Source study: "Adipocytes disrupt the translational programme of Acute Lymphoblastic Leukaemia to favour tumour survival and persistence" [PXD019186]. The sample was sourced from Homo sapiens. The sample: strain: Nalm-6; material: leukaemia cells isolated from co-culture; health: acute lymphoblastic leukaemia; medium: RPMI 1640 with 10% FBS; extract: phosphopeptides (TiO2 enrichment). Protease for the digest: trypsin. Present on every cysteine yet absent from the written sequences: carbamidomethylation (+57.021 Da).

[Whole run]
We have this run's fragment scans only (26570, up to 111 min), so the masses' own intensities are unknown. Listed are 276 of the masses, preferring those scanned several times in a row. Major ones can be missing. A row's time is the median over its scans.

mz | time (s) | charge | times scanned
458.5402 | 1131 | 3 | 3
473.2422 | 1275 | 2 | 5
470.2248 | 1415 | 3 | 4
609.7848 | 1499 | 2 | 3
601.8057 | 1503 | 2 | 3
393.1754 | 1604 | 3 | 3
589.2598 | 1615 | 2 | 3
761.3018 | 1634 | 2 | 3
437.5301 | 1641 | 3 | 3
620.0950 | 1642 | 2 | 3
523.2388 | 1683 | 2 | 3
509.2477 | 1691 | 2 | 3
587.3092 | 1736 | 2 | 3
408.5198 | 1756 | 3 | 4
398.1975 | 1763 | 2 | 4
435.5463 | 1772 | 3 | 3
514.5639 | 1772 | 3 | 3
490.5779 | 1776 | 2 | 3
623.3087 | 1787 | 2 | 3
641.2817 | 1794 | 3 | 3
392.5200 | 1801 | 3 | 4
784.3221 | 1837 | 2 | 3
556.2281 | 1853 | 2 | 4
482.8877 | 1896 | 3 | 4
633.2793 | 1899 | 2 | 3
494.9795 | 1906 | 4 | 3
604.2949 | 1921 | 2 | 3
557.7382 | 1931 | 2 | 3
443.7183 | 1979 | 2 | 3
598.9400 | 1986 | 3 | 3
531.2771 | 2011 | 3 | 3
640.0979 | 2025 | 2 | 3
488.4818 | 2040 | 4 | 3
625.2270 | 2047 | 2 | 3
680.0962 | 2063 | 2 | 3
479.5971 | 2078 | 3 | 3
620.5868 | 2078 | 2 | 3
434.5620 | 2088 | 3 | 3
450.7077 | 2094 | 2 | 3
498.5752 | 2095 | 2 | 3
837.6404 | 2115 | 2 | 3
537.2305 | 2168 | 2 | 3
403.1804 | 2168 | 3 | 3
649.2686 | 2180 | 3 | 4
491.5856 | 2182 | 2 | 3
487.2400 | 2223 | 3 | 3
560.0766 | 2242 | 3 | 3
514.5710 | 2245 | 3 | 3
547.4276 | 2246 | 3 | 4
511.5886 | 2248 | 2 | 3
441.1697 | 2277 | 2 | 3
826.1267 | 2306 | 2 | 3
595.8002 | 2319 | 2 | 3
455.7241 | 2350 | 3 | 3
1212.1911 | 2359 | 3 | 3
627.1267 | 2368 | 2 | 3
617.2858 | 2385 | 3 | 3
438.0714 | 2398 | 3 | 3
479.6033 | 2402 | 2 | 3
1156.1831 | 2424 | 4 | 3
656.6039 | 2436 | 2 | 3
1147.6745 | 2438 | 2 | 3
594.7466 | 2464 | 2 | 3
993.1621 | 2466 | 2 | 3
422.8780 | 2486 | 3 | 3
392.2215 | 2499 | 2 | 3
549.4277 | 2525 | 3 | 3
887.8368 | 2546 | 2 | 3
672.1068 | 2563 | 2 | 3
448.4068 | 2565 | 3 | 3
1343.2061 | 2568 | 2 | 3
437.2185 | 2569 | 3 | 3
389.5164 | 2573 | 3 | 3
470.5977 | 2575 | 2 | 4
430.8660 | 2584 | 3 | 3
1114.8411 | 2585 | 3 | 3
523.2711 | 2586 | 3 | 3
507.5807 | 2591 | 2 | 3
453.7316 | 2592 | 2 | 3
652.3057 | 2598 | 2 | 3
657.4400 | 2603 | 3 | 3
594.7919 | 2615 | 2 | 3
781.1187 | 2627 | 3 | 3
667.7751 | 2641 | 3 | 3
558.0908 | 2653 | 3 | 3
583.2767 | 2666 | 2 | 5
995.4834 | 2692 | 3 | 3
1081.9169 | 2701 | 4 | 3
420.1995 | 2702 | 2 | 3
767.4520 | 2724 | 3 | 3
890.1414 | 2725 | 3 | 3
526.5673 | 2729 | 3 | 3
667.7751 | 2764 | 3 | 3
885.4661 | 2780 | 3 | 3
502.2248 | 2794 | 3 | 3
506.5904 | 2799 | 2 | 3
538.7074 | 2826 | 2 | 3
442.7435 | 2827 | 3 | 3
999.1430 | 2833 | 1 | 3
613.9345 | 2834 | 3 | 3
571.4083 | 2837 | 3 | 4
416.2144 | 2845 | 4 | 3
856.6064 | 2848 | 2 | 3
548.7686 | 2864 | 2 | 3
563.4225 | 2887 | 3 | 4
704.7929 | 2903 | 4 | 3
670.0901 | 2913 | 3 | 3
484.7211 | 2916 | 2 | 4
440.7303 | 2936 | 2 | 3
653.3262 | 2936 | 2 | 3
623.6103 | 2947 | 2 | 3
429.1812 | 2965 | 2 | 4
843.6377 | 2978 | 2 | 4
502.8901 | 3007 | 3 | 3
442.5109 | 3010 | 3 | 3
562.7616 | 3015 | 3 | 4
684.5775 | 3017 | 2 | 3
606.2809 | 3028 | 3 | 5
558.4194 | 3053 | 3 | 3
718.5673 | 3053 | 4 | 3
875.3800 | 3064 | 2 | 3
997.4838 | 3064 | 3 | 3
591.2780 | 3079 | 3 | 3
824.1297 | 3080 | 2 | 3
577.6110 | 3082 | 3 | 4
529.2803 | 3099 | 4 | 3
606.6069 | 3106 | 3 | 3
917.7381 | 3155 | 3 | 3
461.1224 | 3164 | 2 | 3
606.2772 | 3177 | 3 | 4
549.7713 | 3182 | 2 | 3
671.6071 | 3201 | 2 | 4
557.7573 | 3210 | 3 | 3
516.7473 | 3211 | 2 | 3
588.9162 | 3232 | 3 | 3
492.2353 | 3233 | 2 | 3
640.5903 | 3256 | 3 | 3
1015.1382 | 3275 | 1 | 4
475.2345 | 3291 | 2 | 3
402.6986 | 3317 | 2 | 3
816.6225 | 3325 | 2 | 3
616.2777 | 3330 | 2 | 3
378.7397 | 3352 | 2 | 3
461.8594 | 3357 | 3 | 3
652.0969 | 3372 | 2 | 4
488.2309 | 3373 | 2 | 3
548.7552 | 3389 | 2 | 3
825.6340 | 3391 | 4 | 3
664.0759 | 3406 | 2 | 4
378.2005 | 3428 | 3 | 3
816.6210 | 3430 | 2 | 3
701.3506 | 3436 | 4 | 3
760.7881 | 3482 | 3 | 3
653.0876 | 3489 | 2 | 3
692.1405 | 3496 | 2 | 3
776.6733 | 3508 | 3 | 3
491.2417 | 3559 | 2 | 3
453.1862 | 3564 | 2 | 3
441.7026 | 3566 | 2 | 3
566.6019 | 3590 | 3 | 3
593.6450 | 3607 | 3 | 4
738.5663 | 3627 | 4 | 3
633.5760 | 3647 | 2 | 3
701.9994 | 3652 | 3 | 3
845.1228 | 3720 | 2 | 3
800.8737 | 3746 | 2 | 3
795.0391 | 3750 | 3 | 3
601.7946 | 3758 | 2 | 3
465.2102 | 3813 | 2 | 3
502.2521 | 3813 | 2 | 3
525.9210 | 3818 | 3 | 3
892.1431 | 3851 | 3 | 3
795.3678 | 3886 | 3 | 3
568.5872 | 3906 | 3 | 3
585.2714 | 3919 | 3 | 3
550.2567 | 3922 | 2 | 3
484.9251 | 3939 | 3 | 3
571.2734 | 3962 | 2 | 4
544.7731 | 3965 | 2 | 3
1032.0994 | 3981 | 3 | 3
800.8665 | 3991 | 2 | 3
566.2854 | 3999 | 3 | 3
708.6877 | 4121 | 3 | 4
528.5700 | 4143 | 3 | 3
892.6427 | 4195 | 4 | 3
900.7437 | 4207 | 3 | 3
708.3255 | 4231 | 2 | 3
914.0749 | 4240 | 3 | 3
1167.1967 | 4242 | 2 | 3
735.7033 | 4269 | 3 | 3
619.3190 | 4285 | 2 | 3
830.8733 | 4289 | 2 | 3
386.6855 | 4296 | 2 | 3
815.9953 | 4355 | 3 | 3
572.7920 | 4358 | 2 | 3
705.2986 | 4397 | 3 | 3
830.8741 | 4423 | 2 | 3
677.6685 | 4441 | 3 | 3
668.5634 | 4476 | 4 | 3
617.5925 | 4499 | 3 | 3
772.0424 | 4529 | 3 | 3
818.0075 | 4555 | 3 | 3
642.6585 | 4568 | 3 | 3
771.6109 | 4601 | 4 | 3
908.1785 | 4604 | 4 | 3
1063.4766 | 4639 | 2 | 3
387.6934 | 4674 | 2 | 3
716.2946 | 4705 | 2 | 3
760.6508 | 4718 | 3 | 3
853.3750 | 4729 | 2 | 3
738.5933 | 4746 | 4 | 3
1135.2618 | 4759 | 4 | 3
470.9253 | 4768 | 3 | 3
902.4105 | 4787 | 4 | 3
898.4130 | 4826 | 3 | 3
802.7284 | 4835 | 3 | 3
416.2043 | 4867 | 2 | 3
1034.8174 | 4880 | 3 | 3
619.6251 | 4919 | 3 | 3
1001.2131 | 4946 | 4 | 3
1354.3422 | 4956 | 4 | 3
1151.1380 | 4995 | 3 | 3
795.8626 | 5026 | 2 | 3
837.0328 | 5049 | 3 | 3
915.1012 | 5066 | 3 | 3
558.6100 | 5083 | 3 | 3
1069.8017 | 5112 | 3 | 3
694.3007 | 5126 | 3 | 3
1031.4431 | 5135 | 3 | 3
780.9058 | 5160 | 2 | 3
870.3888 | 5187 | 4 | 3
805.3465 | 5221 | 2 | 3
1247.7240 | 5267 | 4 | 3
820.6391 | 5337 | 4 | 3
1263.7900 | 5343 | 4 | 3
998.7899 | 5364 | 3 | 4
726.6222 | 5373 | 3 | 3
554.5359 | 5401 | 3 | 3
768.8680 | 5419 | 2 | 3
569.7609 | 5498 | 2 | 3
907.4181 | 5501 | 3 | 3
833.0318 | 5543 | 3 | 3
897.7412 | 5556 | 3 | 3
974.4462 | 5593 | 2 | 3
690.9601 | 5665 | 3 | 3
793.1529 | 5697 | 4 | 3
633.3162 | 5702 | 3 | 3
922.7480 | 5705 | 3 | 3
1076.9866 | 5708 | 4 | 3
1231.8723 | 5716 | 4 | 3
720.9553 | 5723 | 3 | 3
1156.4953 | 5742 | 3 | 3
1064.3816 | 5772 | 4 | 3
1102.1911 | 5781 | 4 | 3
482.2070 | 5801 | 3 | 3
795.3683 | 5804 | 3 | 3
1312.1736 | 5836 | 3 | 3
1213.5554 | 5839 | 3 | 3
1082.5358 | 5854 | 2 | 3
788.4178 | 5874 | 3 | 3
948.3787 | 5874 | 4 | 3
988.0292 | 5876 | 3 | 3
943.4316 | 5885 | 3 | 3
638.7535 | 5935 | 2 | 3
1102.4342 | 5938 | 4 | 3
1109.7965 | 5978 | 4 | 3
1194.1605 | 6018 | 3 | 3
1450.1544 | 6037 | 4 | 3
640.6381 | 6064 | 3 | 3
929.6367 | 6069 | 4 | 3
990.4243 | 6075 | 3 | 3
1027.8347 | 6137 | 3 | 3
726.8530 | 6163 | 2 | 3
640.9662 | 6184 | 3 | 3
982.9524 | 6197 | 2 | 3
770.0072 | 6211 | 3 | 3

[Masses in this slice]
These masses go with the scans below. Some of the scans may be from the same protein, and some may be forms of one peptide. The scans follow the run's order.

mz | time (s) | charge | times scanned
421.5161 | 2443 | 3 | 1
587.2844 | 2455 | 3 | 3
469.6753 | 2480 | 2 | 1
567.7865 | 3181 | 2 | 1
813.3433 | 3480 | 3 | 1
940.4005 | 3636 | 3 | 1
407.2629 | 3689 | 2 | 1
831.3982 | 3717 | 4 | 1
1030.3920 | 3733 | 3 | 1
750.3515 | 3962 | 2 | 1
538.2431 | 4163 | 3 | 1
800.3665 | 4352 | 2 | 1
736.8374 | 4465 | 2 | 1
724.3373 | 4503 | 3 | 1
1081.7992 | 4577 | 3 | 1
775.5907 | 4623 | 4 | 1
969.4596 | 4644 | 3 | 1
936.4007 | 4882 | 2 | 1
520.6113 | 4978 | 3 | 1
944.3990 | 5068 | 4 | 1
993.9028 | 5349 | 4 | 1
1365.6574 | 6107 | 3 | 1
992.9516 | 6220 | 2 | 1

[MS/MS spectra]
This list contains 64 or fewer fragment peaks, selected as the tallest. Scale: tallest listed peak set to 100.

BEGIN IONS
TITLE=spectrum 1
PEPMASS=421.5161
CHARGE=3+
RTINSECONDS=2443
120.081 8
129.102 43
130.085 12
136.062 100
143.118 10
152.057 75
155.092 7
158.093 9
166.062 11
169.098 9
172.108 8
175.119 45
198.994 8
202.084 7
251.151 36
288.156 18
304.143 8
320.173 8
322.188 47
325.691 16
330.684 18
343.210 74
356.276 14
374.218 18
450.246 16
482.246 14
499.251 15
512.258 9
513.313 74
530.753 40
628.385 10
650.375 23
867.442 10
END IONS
Labelled peaks:
mz,ion
175.12,y1
343.21,y3
172.11,y3(2+)
513.31,y5
650.38,y6
325.69,y6(2+)
374.22,y7(2+)
202.08,b2
158.09,y1-NH3
482.25,y9-H3PO4(2+)
Proposed peptide: SNM[+15.9949]S[+79.9663]PHGLPAR
Confidence in the match: 98%

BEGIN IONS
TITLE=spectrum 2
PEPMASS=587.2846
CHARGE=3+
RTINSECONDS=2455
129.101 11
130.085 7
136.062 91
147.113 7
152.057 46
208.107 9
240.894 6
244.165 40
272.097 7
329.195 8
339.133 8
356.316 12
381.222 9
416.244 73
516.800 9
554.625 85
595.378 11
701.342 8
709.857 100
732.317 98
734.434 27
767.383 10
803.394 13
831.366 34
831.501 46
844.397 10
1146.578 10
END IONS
Labelled peaks: no ion series assigned
Proposed peptide: unidentified

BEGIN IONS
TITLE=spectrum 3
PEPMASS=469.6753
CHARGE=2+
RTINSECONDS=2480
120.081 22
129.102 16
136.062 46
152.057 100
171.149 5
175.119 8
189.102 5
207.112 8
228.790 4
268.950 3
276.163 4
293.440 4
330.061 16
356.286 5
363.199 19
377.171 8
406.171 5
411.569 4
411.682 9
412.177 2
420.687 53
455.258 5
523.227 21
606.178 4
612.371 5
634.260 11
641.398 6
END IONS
Labelled peaks:
mz,ion
175.12,y1
276.16,y2
363.20,y3
523.23,y4
377.17,y6-H2O(2+)
420.69,p-H3PO4(2+)
120.08,F immonium
Proposed peptide: S[+79.9663]FTCSTR
Confidence in the match: 80%
Other candidates: SFT[+79.9663]CSTR, 15%
The doubt is over which residue is modified.

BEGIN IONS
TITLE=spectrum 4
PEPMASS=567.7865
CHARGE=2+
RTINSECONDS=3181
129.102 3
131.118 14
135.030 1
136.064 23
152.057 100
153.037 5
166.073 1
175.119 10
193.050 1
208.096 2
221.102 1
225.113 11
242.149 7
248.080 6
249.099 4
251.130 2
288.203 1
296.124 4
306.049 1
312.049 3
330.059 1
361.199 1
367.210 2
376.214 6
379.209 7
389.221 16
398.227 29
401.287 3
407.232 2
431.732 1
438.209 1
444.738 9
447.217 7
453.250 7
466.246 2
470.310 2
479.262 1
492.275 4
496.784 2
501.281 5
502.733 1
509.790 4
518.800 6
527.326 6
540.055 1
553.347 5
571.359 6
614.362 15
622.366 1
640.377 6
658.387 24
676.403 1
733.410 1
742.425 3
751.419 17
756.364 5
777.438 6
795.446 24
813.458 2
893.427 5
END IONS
Labelled peaks:
mz,ion
175.12,y1
288.20,y2
401.29,y3
756.36,y6
893.43,y7
447.22,y7(2+)
242.15,b2
379.21,b3
466.25,b4
470.31,y4-H3PO4
571.36,y5-H3PO4
658.39,y6-H3PO4
795.45,y7-H3PO4
398.23,y7-H3PO4(2+)
438.21,y7-H2O(2+)
502.73,y8-NH3(2+)
361.20,b3-H2O
225.11,b4-NH3(2+)
518.80,p-H3PO4(2+)
Proposed peptide: LQHSTS[+79.9663]ILR
Confidence in the match: 85%
Other candidates: LQHST[+79.9663]SILR, 10%
The doubt is over which residue is modified.

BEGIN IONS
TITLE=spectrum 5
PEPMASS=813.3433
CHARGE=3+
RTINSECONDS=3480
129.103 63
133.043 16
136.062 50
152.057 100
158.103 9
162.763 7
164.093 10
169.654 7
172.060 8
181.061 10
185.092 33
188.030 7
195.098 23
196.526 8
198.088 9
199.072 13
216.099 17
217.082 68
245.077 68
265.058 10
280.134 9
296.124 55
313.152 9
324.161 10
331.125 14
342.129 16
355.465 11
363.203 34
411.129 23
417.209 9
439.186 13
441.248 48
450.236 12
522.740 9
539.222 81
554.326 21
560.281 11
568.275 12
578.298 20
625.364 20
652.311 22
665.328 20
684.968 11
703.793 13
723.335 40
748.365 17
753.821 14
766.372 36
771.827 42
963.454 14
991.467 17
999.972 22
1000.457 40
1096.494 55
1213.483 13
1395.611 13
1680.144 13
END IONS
Labelled peaks:
mz,ion
411.13,y3
539.22,y4
652.31,y5
723.34,y6
1213.48,y10
245.08,b2
342.13,b3
439.19,b4
185.09,y2-H3PO4
265.06,y2-H2O
313.15,y3-H3PO4
441.25,y4-H3PO4
554.33,y5-H3PO4
625.36,y6-H3PO4
999.97,y19-H3PO4(2+)
217.08,a2
331.13,int SQD
363.20,int PPPA
450.24,int PPPAS
568.28,int PPASQS
133.04,C(cam) immonium
Proposed peptide: DEPPPASQSTSQDCSQALKQS[+79.9663]P
Confidence in the match: 90%

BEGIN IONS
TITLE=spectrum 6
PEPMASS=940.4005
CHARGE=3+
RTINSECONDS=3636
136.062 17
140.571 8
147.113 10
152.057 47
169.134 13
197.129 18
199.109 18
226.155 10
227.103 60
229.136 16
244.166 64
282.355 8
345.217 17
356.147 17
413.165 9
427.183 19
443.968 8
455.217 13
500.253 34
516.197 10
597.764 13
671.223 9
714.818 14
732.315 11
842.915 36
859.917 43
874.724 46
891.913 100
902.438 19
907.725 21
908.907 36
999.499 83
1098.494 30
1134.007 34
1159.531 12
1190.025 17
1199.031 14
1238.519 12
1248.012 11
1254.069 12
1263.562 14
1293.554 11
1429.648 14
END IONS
Labelled peaks:
mz,ion
147.11,y1
244.17,y2
345.22,y3
902.44,y8
999.50,y9
500.25,y9(2+)
1159.53,y10
714.82,y13(2+)
197.13,b2
455.22,b4
226.16,y2-H2O
1098.49,y20-H3PO4(2+)
1134.01,y21-H3PO4(2+)
1238.52,y22-H2O(2+)
169.13,a2
356.15,int PEE
427.18,int PEEA
Proposed peptide: VPEEAAQDRPMS[+79.9663]PGDCPPETTETPK
Confidence in the match: 90%

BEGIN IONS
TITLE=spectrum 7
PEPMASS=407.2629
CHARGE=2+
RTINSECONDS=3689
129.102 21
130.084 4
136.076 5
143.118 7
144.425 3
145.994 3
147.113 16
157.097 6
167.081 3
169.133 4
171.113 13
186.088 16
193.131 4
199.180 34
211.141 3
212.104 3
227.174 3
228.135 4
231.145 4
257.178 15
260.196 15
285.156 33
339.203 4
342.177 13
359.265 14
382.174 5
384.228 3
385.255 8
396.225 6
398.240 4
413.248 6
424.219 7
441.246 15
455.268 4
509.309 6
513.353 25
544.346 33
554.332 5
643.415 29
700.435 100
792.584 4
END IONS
Labelled peaks:
mz,ion
147.11,y1
260.20,y2
359.27,y3
157.10,b1
285.16,b2
342.18,b3
554.33,b5
130.08,y1-NH3
129.10,a1
398.24,int QGLV
Proposed peptide: [+43.0058]-LQGLVLK
Confidence in the match: 85%

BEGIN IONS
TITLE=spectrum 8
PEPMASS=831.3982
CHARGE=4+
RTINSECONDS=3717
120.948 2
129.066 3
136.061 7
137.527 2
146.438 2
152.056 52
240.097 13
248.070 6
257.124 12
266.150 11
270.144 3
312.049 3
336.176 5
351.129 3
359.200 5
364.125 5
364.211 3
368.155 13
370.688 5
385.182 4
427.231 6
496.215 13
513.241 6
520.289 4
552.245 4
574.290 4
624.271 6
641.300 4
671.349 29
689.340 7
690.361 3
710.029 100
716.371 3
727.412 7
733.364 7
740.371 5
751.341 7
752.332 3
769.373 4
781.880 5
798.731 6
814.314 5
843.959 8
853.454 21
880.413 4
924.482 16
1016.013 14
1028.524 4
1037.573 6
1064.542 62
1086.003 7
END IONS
Labelled peaks:
mz,ion
359.20,y3
574.29,y5
671.35,y6
336.18,y6(2+)
257.12,b2
385.18,b3
513.24,b4
641.30,b5
740.37,y7-H3PO4
370.69,y7-H3PO4(2+)
853.45,y8-H3PO4
427.23,y8-H3PO4(2+)
924.48,y9-H3PO4
1037.57,y10-H3PO4
240.10,b2-NH3
368.16,b3-NH3
496.22,b4-NH3
624.27,b5-NH3
751.34,b6-H2O
752.33,b6-NH3
1086.00,b18-NH3(2+)
Proposed peptide: QQQQQQQQQQQQQQHSAVLALS[+79.9663]PSQSPR
Confidence in the match: 90%

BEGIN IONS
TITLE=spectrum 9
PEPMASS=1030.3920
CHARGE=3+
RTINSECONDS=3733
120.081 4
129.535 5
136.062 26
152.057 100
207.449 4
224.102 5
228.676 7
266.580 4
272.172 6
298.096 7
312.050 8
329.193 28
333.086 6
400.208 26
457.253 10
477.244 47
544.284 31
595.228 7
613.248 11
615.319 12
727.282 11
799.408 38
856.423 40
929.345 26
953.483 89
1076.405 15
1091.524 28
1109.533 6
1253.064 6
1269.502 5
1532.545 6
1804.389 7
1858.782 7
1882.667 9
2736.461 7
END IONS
Labelled peaks:
mz,ion
272.17,y2
329.19,y3
457.25,y4
544.28,y5
615.32,y6
799.41,y8
400.21,y8(2+)
856.42,y9
953.48,y10
477.24,y10(2+)
298.10,b2
613.25,b5
727.28,b6
929.35,b8
1076.41,b9
1882.67,b18
1109.53,y12-H3PO4
1858.78,y20-H3PO4
595.23,b5-H2O
333.09,int CGD
120.08,F immonium
Proposed peptide: HCDSINSDFGSESGGCGDSS[+79.9663]PGPSASQGPR
Confidence in the match: 70%
Other candidates: HCDSINSDFGSESGGCGDS[+79.9663]SPGPSASQGPR, 20%
The doubt is over which residue is modified.

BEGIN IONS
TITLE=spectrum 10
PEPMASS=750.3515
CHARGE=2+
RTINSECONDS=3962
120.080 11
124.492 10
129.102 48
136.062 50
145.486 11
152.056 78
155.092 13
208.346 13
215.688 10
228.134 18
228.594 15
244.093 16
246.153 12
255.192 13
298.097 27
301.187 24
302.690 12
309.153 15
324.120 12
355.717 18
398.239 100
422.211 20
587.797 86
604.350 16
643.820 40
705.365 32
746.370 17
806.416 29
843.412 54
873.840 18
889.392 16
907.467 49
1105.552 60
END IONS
Labelled peaks:
mz,ion
246.15,y2
705.37,y6
806.42,y7
907.47,y8
1105.55,y10
228.13,b2
587.80,y11-H3PO4(2+)
Proposed peptide: LNS[+79.9663]PTTTSQIMAR
Confidence in the match: 99%

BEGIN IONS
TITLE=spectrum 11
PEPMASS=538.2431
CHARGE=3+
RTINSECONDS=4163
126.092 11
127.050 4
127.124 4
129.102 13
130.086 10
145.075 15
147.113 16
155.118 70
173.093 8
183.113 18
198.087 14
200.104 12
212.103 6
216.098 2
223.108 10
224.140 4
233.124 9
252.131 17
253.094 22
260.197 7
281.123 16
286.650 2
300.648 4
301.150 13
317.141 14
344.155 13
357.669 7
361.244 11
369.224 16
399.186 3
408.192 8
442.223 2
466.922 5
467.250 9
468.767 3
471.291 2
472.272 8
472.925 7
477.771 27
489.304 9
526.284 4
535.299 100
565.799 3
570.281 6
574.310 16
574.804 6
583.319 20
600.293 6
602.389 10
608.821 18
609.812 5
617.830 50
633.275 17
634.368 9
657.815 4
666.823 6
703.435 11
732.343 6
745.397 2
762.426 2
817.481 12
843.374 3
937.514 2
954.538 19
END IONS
Labelled peaks:
mz,ion
147.11,y1
260.20,y2
361.24,y3
489.30,y4
602.39,y5
703.44,y6
817.48,y7
954.54,y8
477.77,y8(2+)
583.32,y10(2+)
666.82,y11(2+)
129.10,y1-H2O
130.09,y1-NH3
471.29,y4-H2O
472.27,y4-NH3
937.51,y8-NH3
468.77,y8-H2O(2+)
526.28,y9-NH3(2+)
574.31,y10-H2O(2+)
574.80,y10-NH3(2+)
617.83,y11-H3PO4(2+)
657.82,y11-H2O(2+)
183.11,b2-H3PO4
253.09,a2
Proposed peptide: S[+79.9663]LS[+79.9663]PNHNTLQTLK
Confidence in the match: 99%

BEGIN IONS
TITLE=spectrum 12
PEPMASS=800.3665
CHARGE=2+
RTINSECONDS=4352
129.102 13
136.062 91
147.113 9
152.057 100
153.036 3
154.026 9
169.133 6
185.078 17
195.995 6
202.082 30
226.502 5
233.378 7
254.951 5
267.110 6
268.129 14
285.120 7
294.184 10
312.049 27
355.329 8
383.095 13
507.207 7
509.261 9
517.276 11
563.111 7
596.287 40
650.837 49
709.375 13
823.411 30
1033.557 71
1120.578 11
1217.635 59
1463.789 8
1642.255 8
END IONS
Labelled peaks:
mz,ion
147.11,y1
509.26,y5
596.29,y6
709.38,y7
823.41,y8
1033.56,y10
517.28,y10(2+)
1120.58,y11
1217.64,y12
202.08,b2
383.10,b3
129.10,y1-H2O
650.84,y13-H3PO4(2+)
285.12,b3-H3PO4
Proposed peptide: SNT[+79.9663]PSPLNLSSTSSK
Confidence in the match: 99%

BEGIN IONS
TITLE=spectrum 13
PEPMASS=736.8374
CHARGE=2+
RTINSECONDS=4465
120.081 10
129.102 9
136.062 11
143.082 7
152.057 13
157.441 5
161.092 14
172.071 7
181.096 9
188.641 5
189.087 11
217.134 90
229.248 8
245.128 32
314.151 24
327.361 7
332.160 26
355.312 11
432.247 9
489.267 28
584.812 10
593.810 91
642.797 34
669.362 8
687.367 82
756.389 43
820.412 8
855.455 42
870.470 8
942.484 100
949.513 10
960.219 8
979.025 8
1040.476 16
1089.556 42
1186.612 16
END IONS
Labelled peaks:
mz,ion
432.25,y4
489.27,y5
687.37,y7
1040.48,y10
642.80,y12(2+)
189.09,b2
129.10,y1-H2O
669.36,y7-H2O
756.39,y8-H3PO4
855.46,y9-H3PO4
942.48,y10-H3PO4
1089.56,y11-H3PO4
1186.61,y12-H3PO4
593.81,y12-H3PO4(2+)
161.09,a2
217.13,int PF-CO
245.13,int PF
314.15,int SPF-H2O
332.16,int SPF
120.08,F immonium
Proposed peptide: TSPFSVS[+79.9663]PTGPSTK
Confidence in the match: 99%

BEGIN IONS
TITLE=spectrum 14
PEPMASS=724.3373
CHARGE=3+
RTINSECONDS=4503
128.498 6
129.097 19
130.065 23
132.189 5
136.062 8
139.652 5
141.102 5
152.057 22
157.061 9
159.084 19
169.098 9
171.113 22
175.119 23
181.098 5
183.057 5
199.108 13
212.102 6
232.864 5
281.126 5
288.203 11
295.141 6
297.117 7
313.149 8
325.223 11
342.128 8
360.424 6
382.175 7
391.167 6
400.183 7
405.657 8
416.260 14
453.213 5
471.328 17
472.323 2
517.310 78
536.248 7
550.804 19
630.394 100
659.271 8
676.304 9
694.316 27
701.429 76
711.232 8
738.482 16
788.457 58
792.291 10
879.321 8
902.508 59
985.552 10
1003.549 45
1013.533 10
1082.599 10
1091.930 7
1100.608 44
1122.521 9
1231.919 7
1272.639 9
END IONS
Labelled peaks:
mz,ion
175.12,y1
288.20,y2
416.26,y3
517.31,y4
630.39,y5
701.43,y6
788.46,y7
902.51,y8
1003.55,y9
1100.61,y10
550.80,y10(2+)
711.23,b7
985.55,y9-H2O
1082.60,y10-H2O
792.29,b8-H2O
879.32,b9-H2O
171.11,int PT-CO
181.10,int PT-H2O
199.11,int PT
212.10,int PN
295.14,int PTN-H2O
313.15,int PTN
400.18,int SPTN
Proposed peptide: TGSS[+79.9663]PNSVSSSPTNSAITQLR
Confidence in the match: 70%
Other candidates: TGS[+79.9663]SPNSVSSSPTNSAITQLR, 15%; T[+79.9663]GSSPNSVSSSPTNSAITQLR, 10%
The doubt is over which residue is modified.

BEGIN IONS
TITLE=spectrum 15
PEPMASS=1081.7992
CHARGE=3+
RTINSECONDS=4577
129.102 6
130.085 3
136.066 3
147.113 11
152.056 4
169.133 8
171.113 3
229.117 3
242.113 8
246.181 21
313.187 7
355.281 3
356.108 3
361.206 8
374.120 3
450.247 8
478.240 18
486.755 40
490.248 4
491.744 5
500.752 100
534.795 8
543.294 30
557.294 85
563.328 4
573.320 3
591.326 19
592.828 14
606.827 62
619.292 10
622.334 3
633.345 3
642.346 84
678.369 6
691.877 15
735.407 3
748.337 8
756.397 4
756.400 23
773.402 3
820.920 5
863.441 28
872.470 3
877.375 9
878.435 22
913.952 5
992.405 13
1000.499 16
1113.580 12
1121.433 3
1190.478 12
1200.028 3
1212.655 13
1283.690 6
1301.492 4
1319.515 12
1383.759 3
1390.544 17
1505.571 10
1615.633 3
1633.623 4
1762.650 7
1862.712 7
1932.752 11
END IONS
Labelled peaks:
mz,ion
147.11,y1
246.18,y2
361.21,y3
490.25,y4
619.29,y5
748.34,y6
877.38,y7
992.41,y8
1121.43,y9
242.11,b3
478.24,b5
591.33,b6
863.44,b9
1000.50,b10
500.75,b10(2+)
1113.58,b11
557.29,b11(2+)
1212.66,b12
606.83,b12(2+)
1283.69,b13
642.35,b13(2+)
691.88,b14(2+)
756.40,b15(2+)
820.92,b16(2+)
878.44,b17(2+)
913.95,b18(2+)
129.10,y1-H2O
130.09,y1-NH3
1190.48,y10-H3PO4
1319.52,y11-H3PO4
1390.54,y12-H3PO4
1505.57,y13-H3PO4
1862.71,y16-H3PO4
573.32,b6-H2O
491.74,b10-H2O(2+)
633.35,b13-H2O(2+)
450.25,a5
563.33,a6
171.11,int VA
229.12,int VE
356.11,int EED-H2O
374.12,int EED
Proposed peptide: SGPVHISGQHLVAVEEDAES[+79.9663]EDEEEEDVK
Confidence in the match: 99%

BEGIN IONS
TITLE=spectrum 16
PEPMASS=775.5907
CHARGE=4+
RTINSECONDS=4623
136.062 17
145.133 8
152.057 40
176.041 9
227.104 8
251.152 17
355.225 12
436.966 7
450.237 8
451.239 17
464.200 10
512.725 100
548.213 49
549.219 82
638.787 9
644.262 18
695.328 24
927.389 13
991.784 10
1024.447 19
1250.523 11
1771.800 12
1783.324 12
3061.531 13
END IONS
Labelled peaks:
mz,ion
644.26,y5
927.39,y7
464.20,y7(2+)
1024.45,y8
512.73,y8(2+)
1250.52,y10
251.15,b2
695.33,b13-H3PO4(2+)
227.10,int PE
Proposed peptide: LHNGNAS[+79.9663]PPRVPS[+79.9663]PPPAPEPPWHCGDR
Confidence in the match: 60%

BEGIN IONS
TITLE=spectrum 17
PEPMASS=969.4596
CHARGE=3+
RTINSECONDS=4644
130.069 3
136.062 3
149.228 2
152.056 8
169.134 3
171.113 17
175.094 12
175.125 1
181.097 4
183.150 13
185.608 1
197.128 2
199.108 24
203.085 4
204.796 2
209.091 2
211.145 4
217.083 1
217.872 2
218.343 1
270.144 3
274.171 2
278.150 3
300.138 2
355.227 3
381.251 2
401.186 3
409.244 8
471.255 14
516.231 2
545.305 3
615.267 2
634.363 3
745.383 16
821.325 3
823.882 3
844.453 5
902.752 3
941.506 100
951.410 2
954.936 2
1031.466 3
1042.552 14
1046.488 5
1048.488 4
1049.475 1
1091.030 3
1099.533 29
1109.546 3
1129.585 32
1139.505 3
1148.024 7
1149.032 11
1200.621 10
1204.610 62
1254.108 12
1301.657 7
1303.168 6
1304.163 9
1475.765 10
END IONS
Labelled peaks:
mz,ion
545.31,y4
745.38,y6
844.45,y7
941.51,y8
471.26,y8(2+)
1042.55,y9
1129.59,y10
1200.62,y11
1049.48,y19(2+)
203.09,b2
300.14,b3
401.19,b4
1099.53,y21-H3PO4(2+)
1204.61,y23-H3PO4(2+)
169.13,int PV-CO
171.11,int VA
181.10,int PT-H2O
183.15,int PI-CO
197.13,int PV
199.11,int PT
211.15,int PI
270.14,int APT
409.24,int PTPI
Proposed peptide: MAPTPIPTRS[+79.9663]PSDSSTASTPVAEQIER
Confidence in the match: 55%
Other candidates: MAPTPIPTRSPS[+79.9663]DSSTASTPVAEQIER, 15%; MAPTPIPTRSPSDS[+79.9663]STASTPVAEQIER, 15%; MAPTPIPTRSPSDSS[+79.9663]TASTPVAEQIER, 10%
The doubt is over which residue is modified.

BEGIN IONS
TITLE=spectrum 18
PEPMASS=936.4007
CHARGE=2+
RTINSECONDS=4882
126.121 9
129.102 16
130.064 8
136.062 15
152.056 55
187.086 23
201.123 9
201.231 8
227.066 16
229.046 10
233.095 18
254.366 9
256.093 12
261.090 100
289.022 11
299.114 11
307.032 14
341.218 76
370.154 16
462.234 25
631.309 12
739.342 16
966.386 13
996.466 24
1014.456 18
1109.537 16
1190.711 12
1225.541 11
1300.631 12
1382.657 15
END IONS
Labelled peaks:
mz,ion
341.22,y3
1225.54,y11
261.09,b2
129.10,y1-H2O
1014.46,y10-H3PO4
233.10,a2
Proposed peptide: MEIGDTLSTAEESS[+79.9663]PPK
Confidence in the match: 65%
Other candidates: MEIGDTLS[+79.9663]TAEESSPPK, 10%; MEIGDTLSTAEES[+79.9663]SPPK, 10%
The doubt is over which residue is modified.

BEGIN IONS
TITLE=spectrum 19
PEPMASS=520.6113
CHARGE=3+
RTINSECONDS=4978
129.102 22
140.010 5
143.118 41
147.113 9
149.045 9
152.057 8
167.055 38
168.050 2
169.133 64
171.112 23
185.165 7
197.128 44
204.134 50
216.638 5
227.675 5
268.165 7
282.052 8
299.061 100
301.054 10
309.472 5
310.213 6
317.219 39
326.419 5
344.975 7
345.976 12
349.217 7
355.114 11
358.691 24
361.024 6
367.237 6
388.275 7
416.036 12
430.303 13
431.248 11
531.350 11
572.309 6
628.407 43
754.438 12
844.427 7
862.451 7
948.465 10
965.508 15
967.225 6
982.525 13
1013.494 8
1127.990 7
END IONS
Labelled peaks:
mz,ion
147.11,y1
204.13,y2
317.22,y3
430.30,y4
531.35,y5
628.41,y6
171.11,b2
268.17,b3
367.24,b4
129.10,y1-H2O
982.53,y10-H3PO4
143.12,a2
310.21,int PVI
Proposed peptide: VAPVINNGS[+79.9663]PTILGK
Confidence in the match: 99%

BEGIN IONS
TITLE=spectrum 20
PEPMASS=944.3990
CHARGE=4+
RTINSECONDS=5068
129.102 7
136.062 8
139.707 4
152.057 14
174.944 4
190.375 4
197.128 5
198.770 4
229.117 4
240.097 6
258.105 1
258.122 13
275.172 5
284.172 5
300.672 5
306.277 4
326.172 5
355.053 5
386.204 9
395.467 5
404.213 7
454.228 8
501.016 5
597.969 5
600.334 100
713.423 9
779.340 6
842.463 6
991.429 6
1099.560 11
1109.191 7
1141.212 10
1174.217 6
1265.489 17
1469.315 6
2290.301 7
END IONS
Labelled peaks:
mz,ion
275.17,y2
404.21,y3
600.33,y5
300.67,y5(2+)
713.42,y6
842.46,y7
1099.56,y9
779.34,b7
991.43,b9
1265.49,b11
129.10,y1-H2O
386.20,y3-H2O
197.13,int PV
229.12,int VE
326.17,int PVE
454.23,int PVEQ
Proposed peptide: NGFPHPEPDCNPSEAASEESNS[+79.9663]EIEQEIPVEQK
Confidence in the match: 25%
Other candidates: NGFPHPEPDCNPS[+79.9663]EAASEESNSEIEQEIPVEQK, 20%; NGFPHPEPDCNPSEAAS[+79.9663]EESNSEIEQEIPVEQK, 20%; NGFPHPEPDCNPSEAASEES[+79.9663]NSEIEQEIPVEQK, 20%
The doubt is over which residue is modified.

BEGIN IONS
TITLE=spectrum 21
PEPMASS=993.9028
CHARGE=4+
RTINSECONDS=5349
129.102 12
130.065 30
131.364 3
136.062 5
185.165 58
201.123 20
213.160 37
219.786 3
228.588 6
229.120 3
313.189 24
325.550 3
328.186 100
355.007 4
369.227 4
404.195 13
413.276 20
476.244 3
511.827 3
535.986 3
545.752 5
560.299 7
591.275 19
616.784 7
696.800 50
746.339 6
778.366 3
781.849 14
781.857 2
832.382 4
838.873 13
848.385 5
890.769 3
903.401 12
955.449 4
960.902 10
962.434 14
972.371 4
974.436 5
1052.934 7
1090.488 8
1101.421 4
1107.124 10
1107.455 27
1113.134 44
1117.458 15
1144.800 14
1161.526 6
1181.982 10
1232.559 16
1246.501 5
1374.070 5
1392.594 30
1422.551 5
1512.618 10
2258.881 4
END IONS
Labelled peaks:
mz,ion
404.20,y3
560.30,y4
848.39,y6
962.43,y7
1090.49,y8
545.75,y8(2+)
1161.53,y9
1232.56,y10
616.78,y10(2+)
1392.59,y11
696.80,y11(2+)
746.34,y12(2+)
781.85,y13(2+)
838.87,y14(2+)
903.40,y15(2+)
960.90,y16(2+)
213.16,b2
328.19,b3
129.10,y1-H2O
1052.93,y18-H3PO4(2+)
1117.46,y19-H3PO4(2+)
1181.98,y20-H3PO4(2+)
1422.55,y24-H3PO4(2+)
185.17,a2
201.12,int LD-CO
229.12,int LD
313.19,int PSK
591.28,int PSKYD
Proposed peptide: VLDIPSKYDWS[+79.9663]GAEES[+79.9663]DDENAVCAAQNCQRPCK
Confidence in the match: 55%
Other candidates: VLDIPS[+79.9663]KYDWSGAEES[+79.9663]DDENAVCAAQNCQRPCK, 25%; VLDIPSKY[+79.9663]DWSGAEES[+79.9663]DDENAVCAAQNCQRPCK, 15%
The doubt is over which residue is modified.

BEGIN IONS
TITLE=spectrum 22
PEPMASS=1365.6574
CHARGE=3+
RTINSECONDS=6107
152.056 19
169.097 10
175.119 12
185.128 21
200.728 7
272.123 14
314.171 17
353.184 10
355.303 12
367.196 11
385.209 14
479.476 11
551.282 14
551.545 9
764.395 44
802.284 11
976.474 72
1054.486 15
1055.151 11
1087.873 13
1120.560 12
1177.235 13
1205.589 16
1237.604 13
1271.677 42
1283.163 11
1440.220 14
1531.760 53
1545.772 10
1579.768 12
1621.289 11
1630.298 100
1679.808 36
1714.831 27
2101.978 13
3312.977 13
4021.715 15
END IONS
Labelled peaks:
mz,ion
175.12,y1
764.40,y6
976.47,y8
1679.81,y31(2+)
185.13,b2
314.17,b3
385.21,b4
1120.56,y21-H3PO4(2+)
1531.76,y29-H3PO4(2+)
367.20,b4-H2O
551.28,b6-H2O
169.10,int AP
272.12,int AEA
353.18,int APSP
Proposed peptide: LAEAPSPAPTPSPTPVEDLGPQTSTSPGRLS[+79.9663]PDFAEELR
Confidence in the match: 45%
Other candidates: LAEAPSPAPTPSPTPVEDLGPQTSTS[+79.9663]PGRLSPDFAEELR, 25%; LAEAPSPAPTPSPTPVEDLGPQTS[+79.9663]TSPGRLSPDFAEELR, 5%
The doubt is over which residue is modified.

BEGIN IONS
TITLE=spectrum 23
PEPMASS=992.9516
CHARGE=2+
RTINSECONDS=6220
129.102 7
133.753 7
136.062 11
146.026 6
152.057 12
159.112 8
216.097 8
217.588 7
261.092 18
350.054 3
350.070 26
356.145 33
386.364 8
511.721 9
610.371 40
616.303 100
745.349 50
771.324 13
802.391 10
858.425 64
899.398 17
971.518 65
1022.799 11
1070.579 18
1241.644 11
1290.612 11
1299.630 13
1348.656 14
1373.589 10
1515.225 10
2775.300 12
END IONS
Labelled peaks:
mz,ion
616.30,y5
745.35,y6
858.43,y7
971.52,y8
1070.58,y9
899.40,y15-NH3(2+)
216.10,int TN
356.15,int EPE
Proposed peptide: LGADEDS[+79.9663]FVILEPETNR
Confidence in the match: 90%

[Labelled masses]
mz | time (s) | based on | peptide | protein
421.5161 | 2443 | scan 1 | SNM[+15.9949]S[+79.9663]PHGLPAR | MTA1
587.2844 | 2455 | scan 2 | unknown | -
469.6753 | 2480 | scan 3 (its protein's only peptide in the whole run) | S[+79.9663]FTCSTR (site uncertain) | SENP1 (rests on one peptide)
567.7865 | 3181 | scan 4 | LQHSTS[+79.9663]ILR (site uncertain) | IQSEC1
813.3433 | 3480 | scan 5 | DEPPPASQSTSQDCSQALKQS[+79.9663]P | MIA3
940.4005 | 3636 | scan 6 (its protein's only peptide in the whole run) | VPEEAAQDRPMS[+79.9663]PGDCPPETTETPK | YJU2B (rests on one peptide)
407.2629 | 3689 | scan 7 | [+43.0058]-LQGLVLK | NEK9
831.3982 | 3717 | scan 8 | QQQQQQQQQQQQQQHSAVLALS[+79.9663]PSQSPR | KMT2D
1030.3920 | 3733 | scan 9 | HCDSINSDFGSESGGCGDSS[+79.9663]PGPSASQGPR (site uncertain) | NEK9
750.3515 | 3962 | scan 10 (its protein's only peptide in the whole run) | LNS[+79.9663]PTTTSQIMAR | HEY2 (rests on one peptide)
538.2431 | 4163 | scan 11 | S[+79.9663]LS[+79.9663]PNHNTLQTLK | MYCBP2
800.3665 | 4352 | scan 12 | SNT[+79.9663]PSPLNLSSTSSK | ZEB2
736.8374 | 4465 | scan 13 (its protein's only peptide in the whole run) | TSPFSVS[+79.9663]PTGPSTK | POU2F2 (rests on one peptide)
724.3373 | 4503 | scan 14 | TGSS[+79.9663]PNSVSSSPTNSAITQLR (site uncertain) | ZEB2
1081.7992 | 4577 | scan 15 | SGPVHISGQHLVAVEEDAES[+79.9663]EDEEEEDVK | NPM1
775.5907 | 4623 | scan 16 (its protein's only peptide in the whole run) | LHNGNAS[+79.9663]PPRVPS[+79.9663]PPPAPEPPWHCGDR (uncertain) | KHNYN, if the peptide is right (rests on one peptide)
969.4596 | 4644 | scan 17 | MAPTPIPTRS[+79.9663]PSDSSTASTPVAEQIER (site uncertain) | DBN1
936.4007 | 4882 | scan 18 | MEIGDTLSTAEESS[+79.9663]PPK (site uncertain) | SETD2
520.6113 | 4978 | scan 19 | VAPVINNGS[+79.9663]PTILGK | MTA1
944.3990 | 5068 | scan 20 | NGFPHPEPDCNPSEAASEESNS[+79.9663]EIEQEIPVEQK (site uncertain) | DDX21
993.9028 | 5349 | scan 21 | VLDIPSKYDWS[+79.9663]GAEES[+79.9663]DDENAVCAAQNCQRPCK (site uncertain) | KDM5A
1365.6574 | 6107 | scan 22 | LAEAPSPAPTPSPTPVEDLGPQTSTSPGRLS[+79.9663]PDFAEELR (only a guess) | a variant or close relative of SCRIB, if the peptide is right
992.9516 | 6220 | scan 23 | LGADEDS[+79.9663]FVILEPETNR | CLSPN

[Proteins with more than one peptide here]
- Scans 1 and 19: 2 peptides of Metastasis-associated protein MTA1 (MTA1, Q13330). These scans cover residues 446-456 and 568-582 of its 715 residues.
- Scans 7 and 9: 2 peptides of Serine/threonine-protein kinase Nek9 (NEK9, Q8TD19). These scans cover residues 10-39 and 902-908 of its 979 residues.
- Scans 12 and 14: 2 peptides of Zinc finger E-box-binding homeobox 2 (ZEB2, O60315). These scans cover residues 350-370 and 780-794 of its 1214 residues.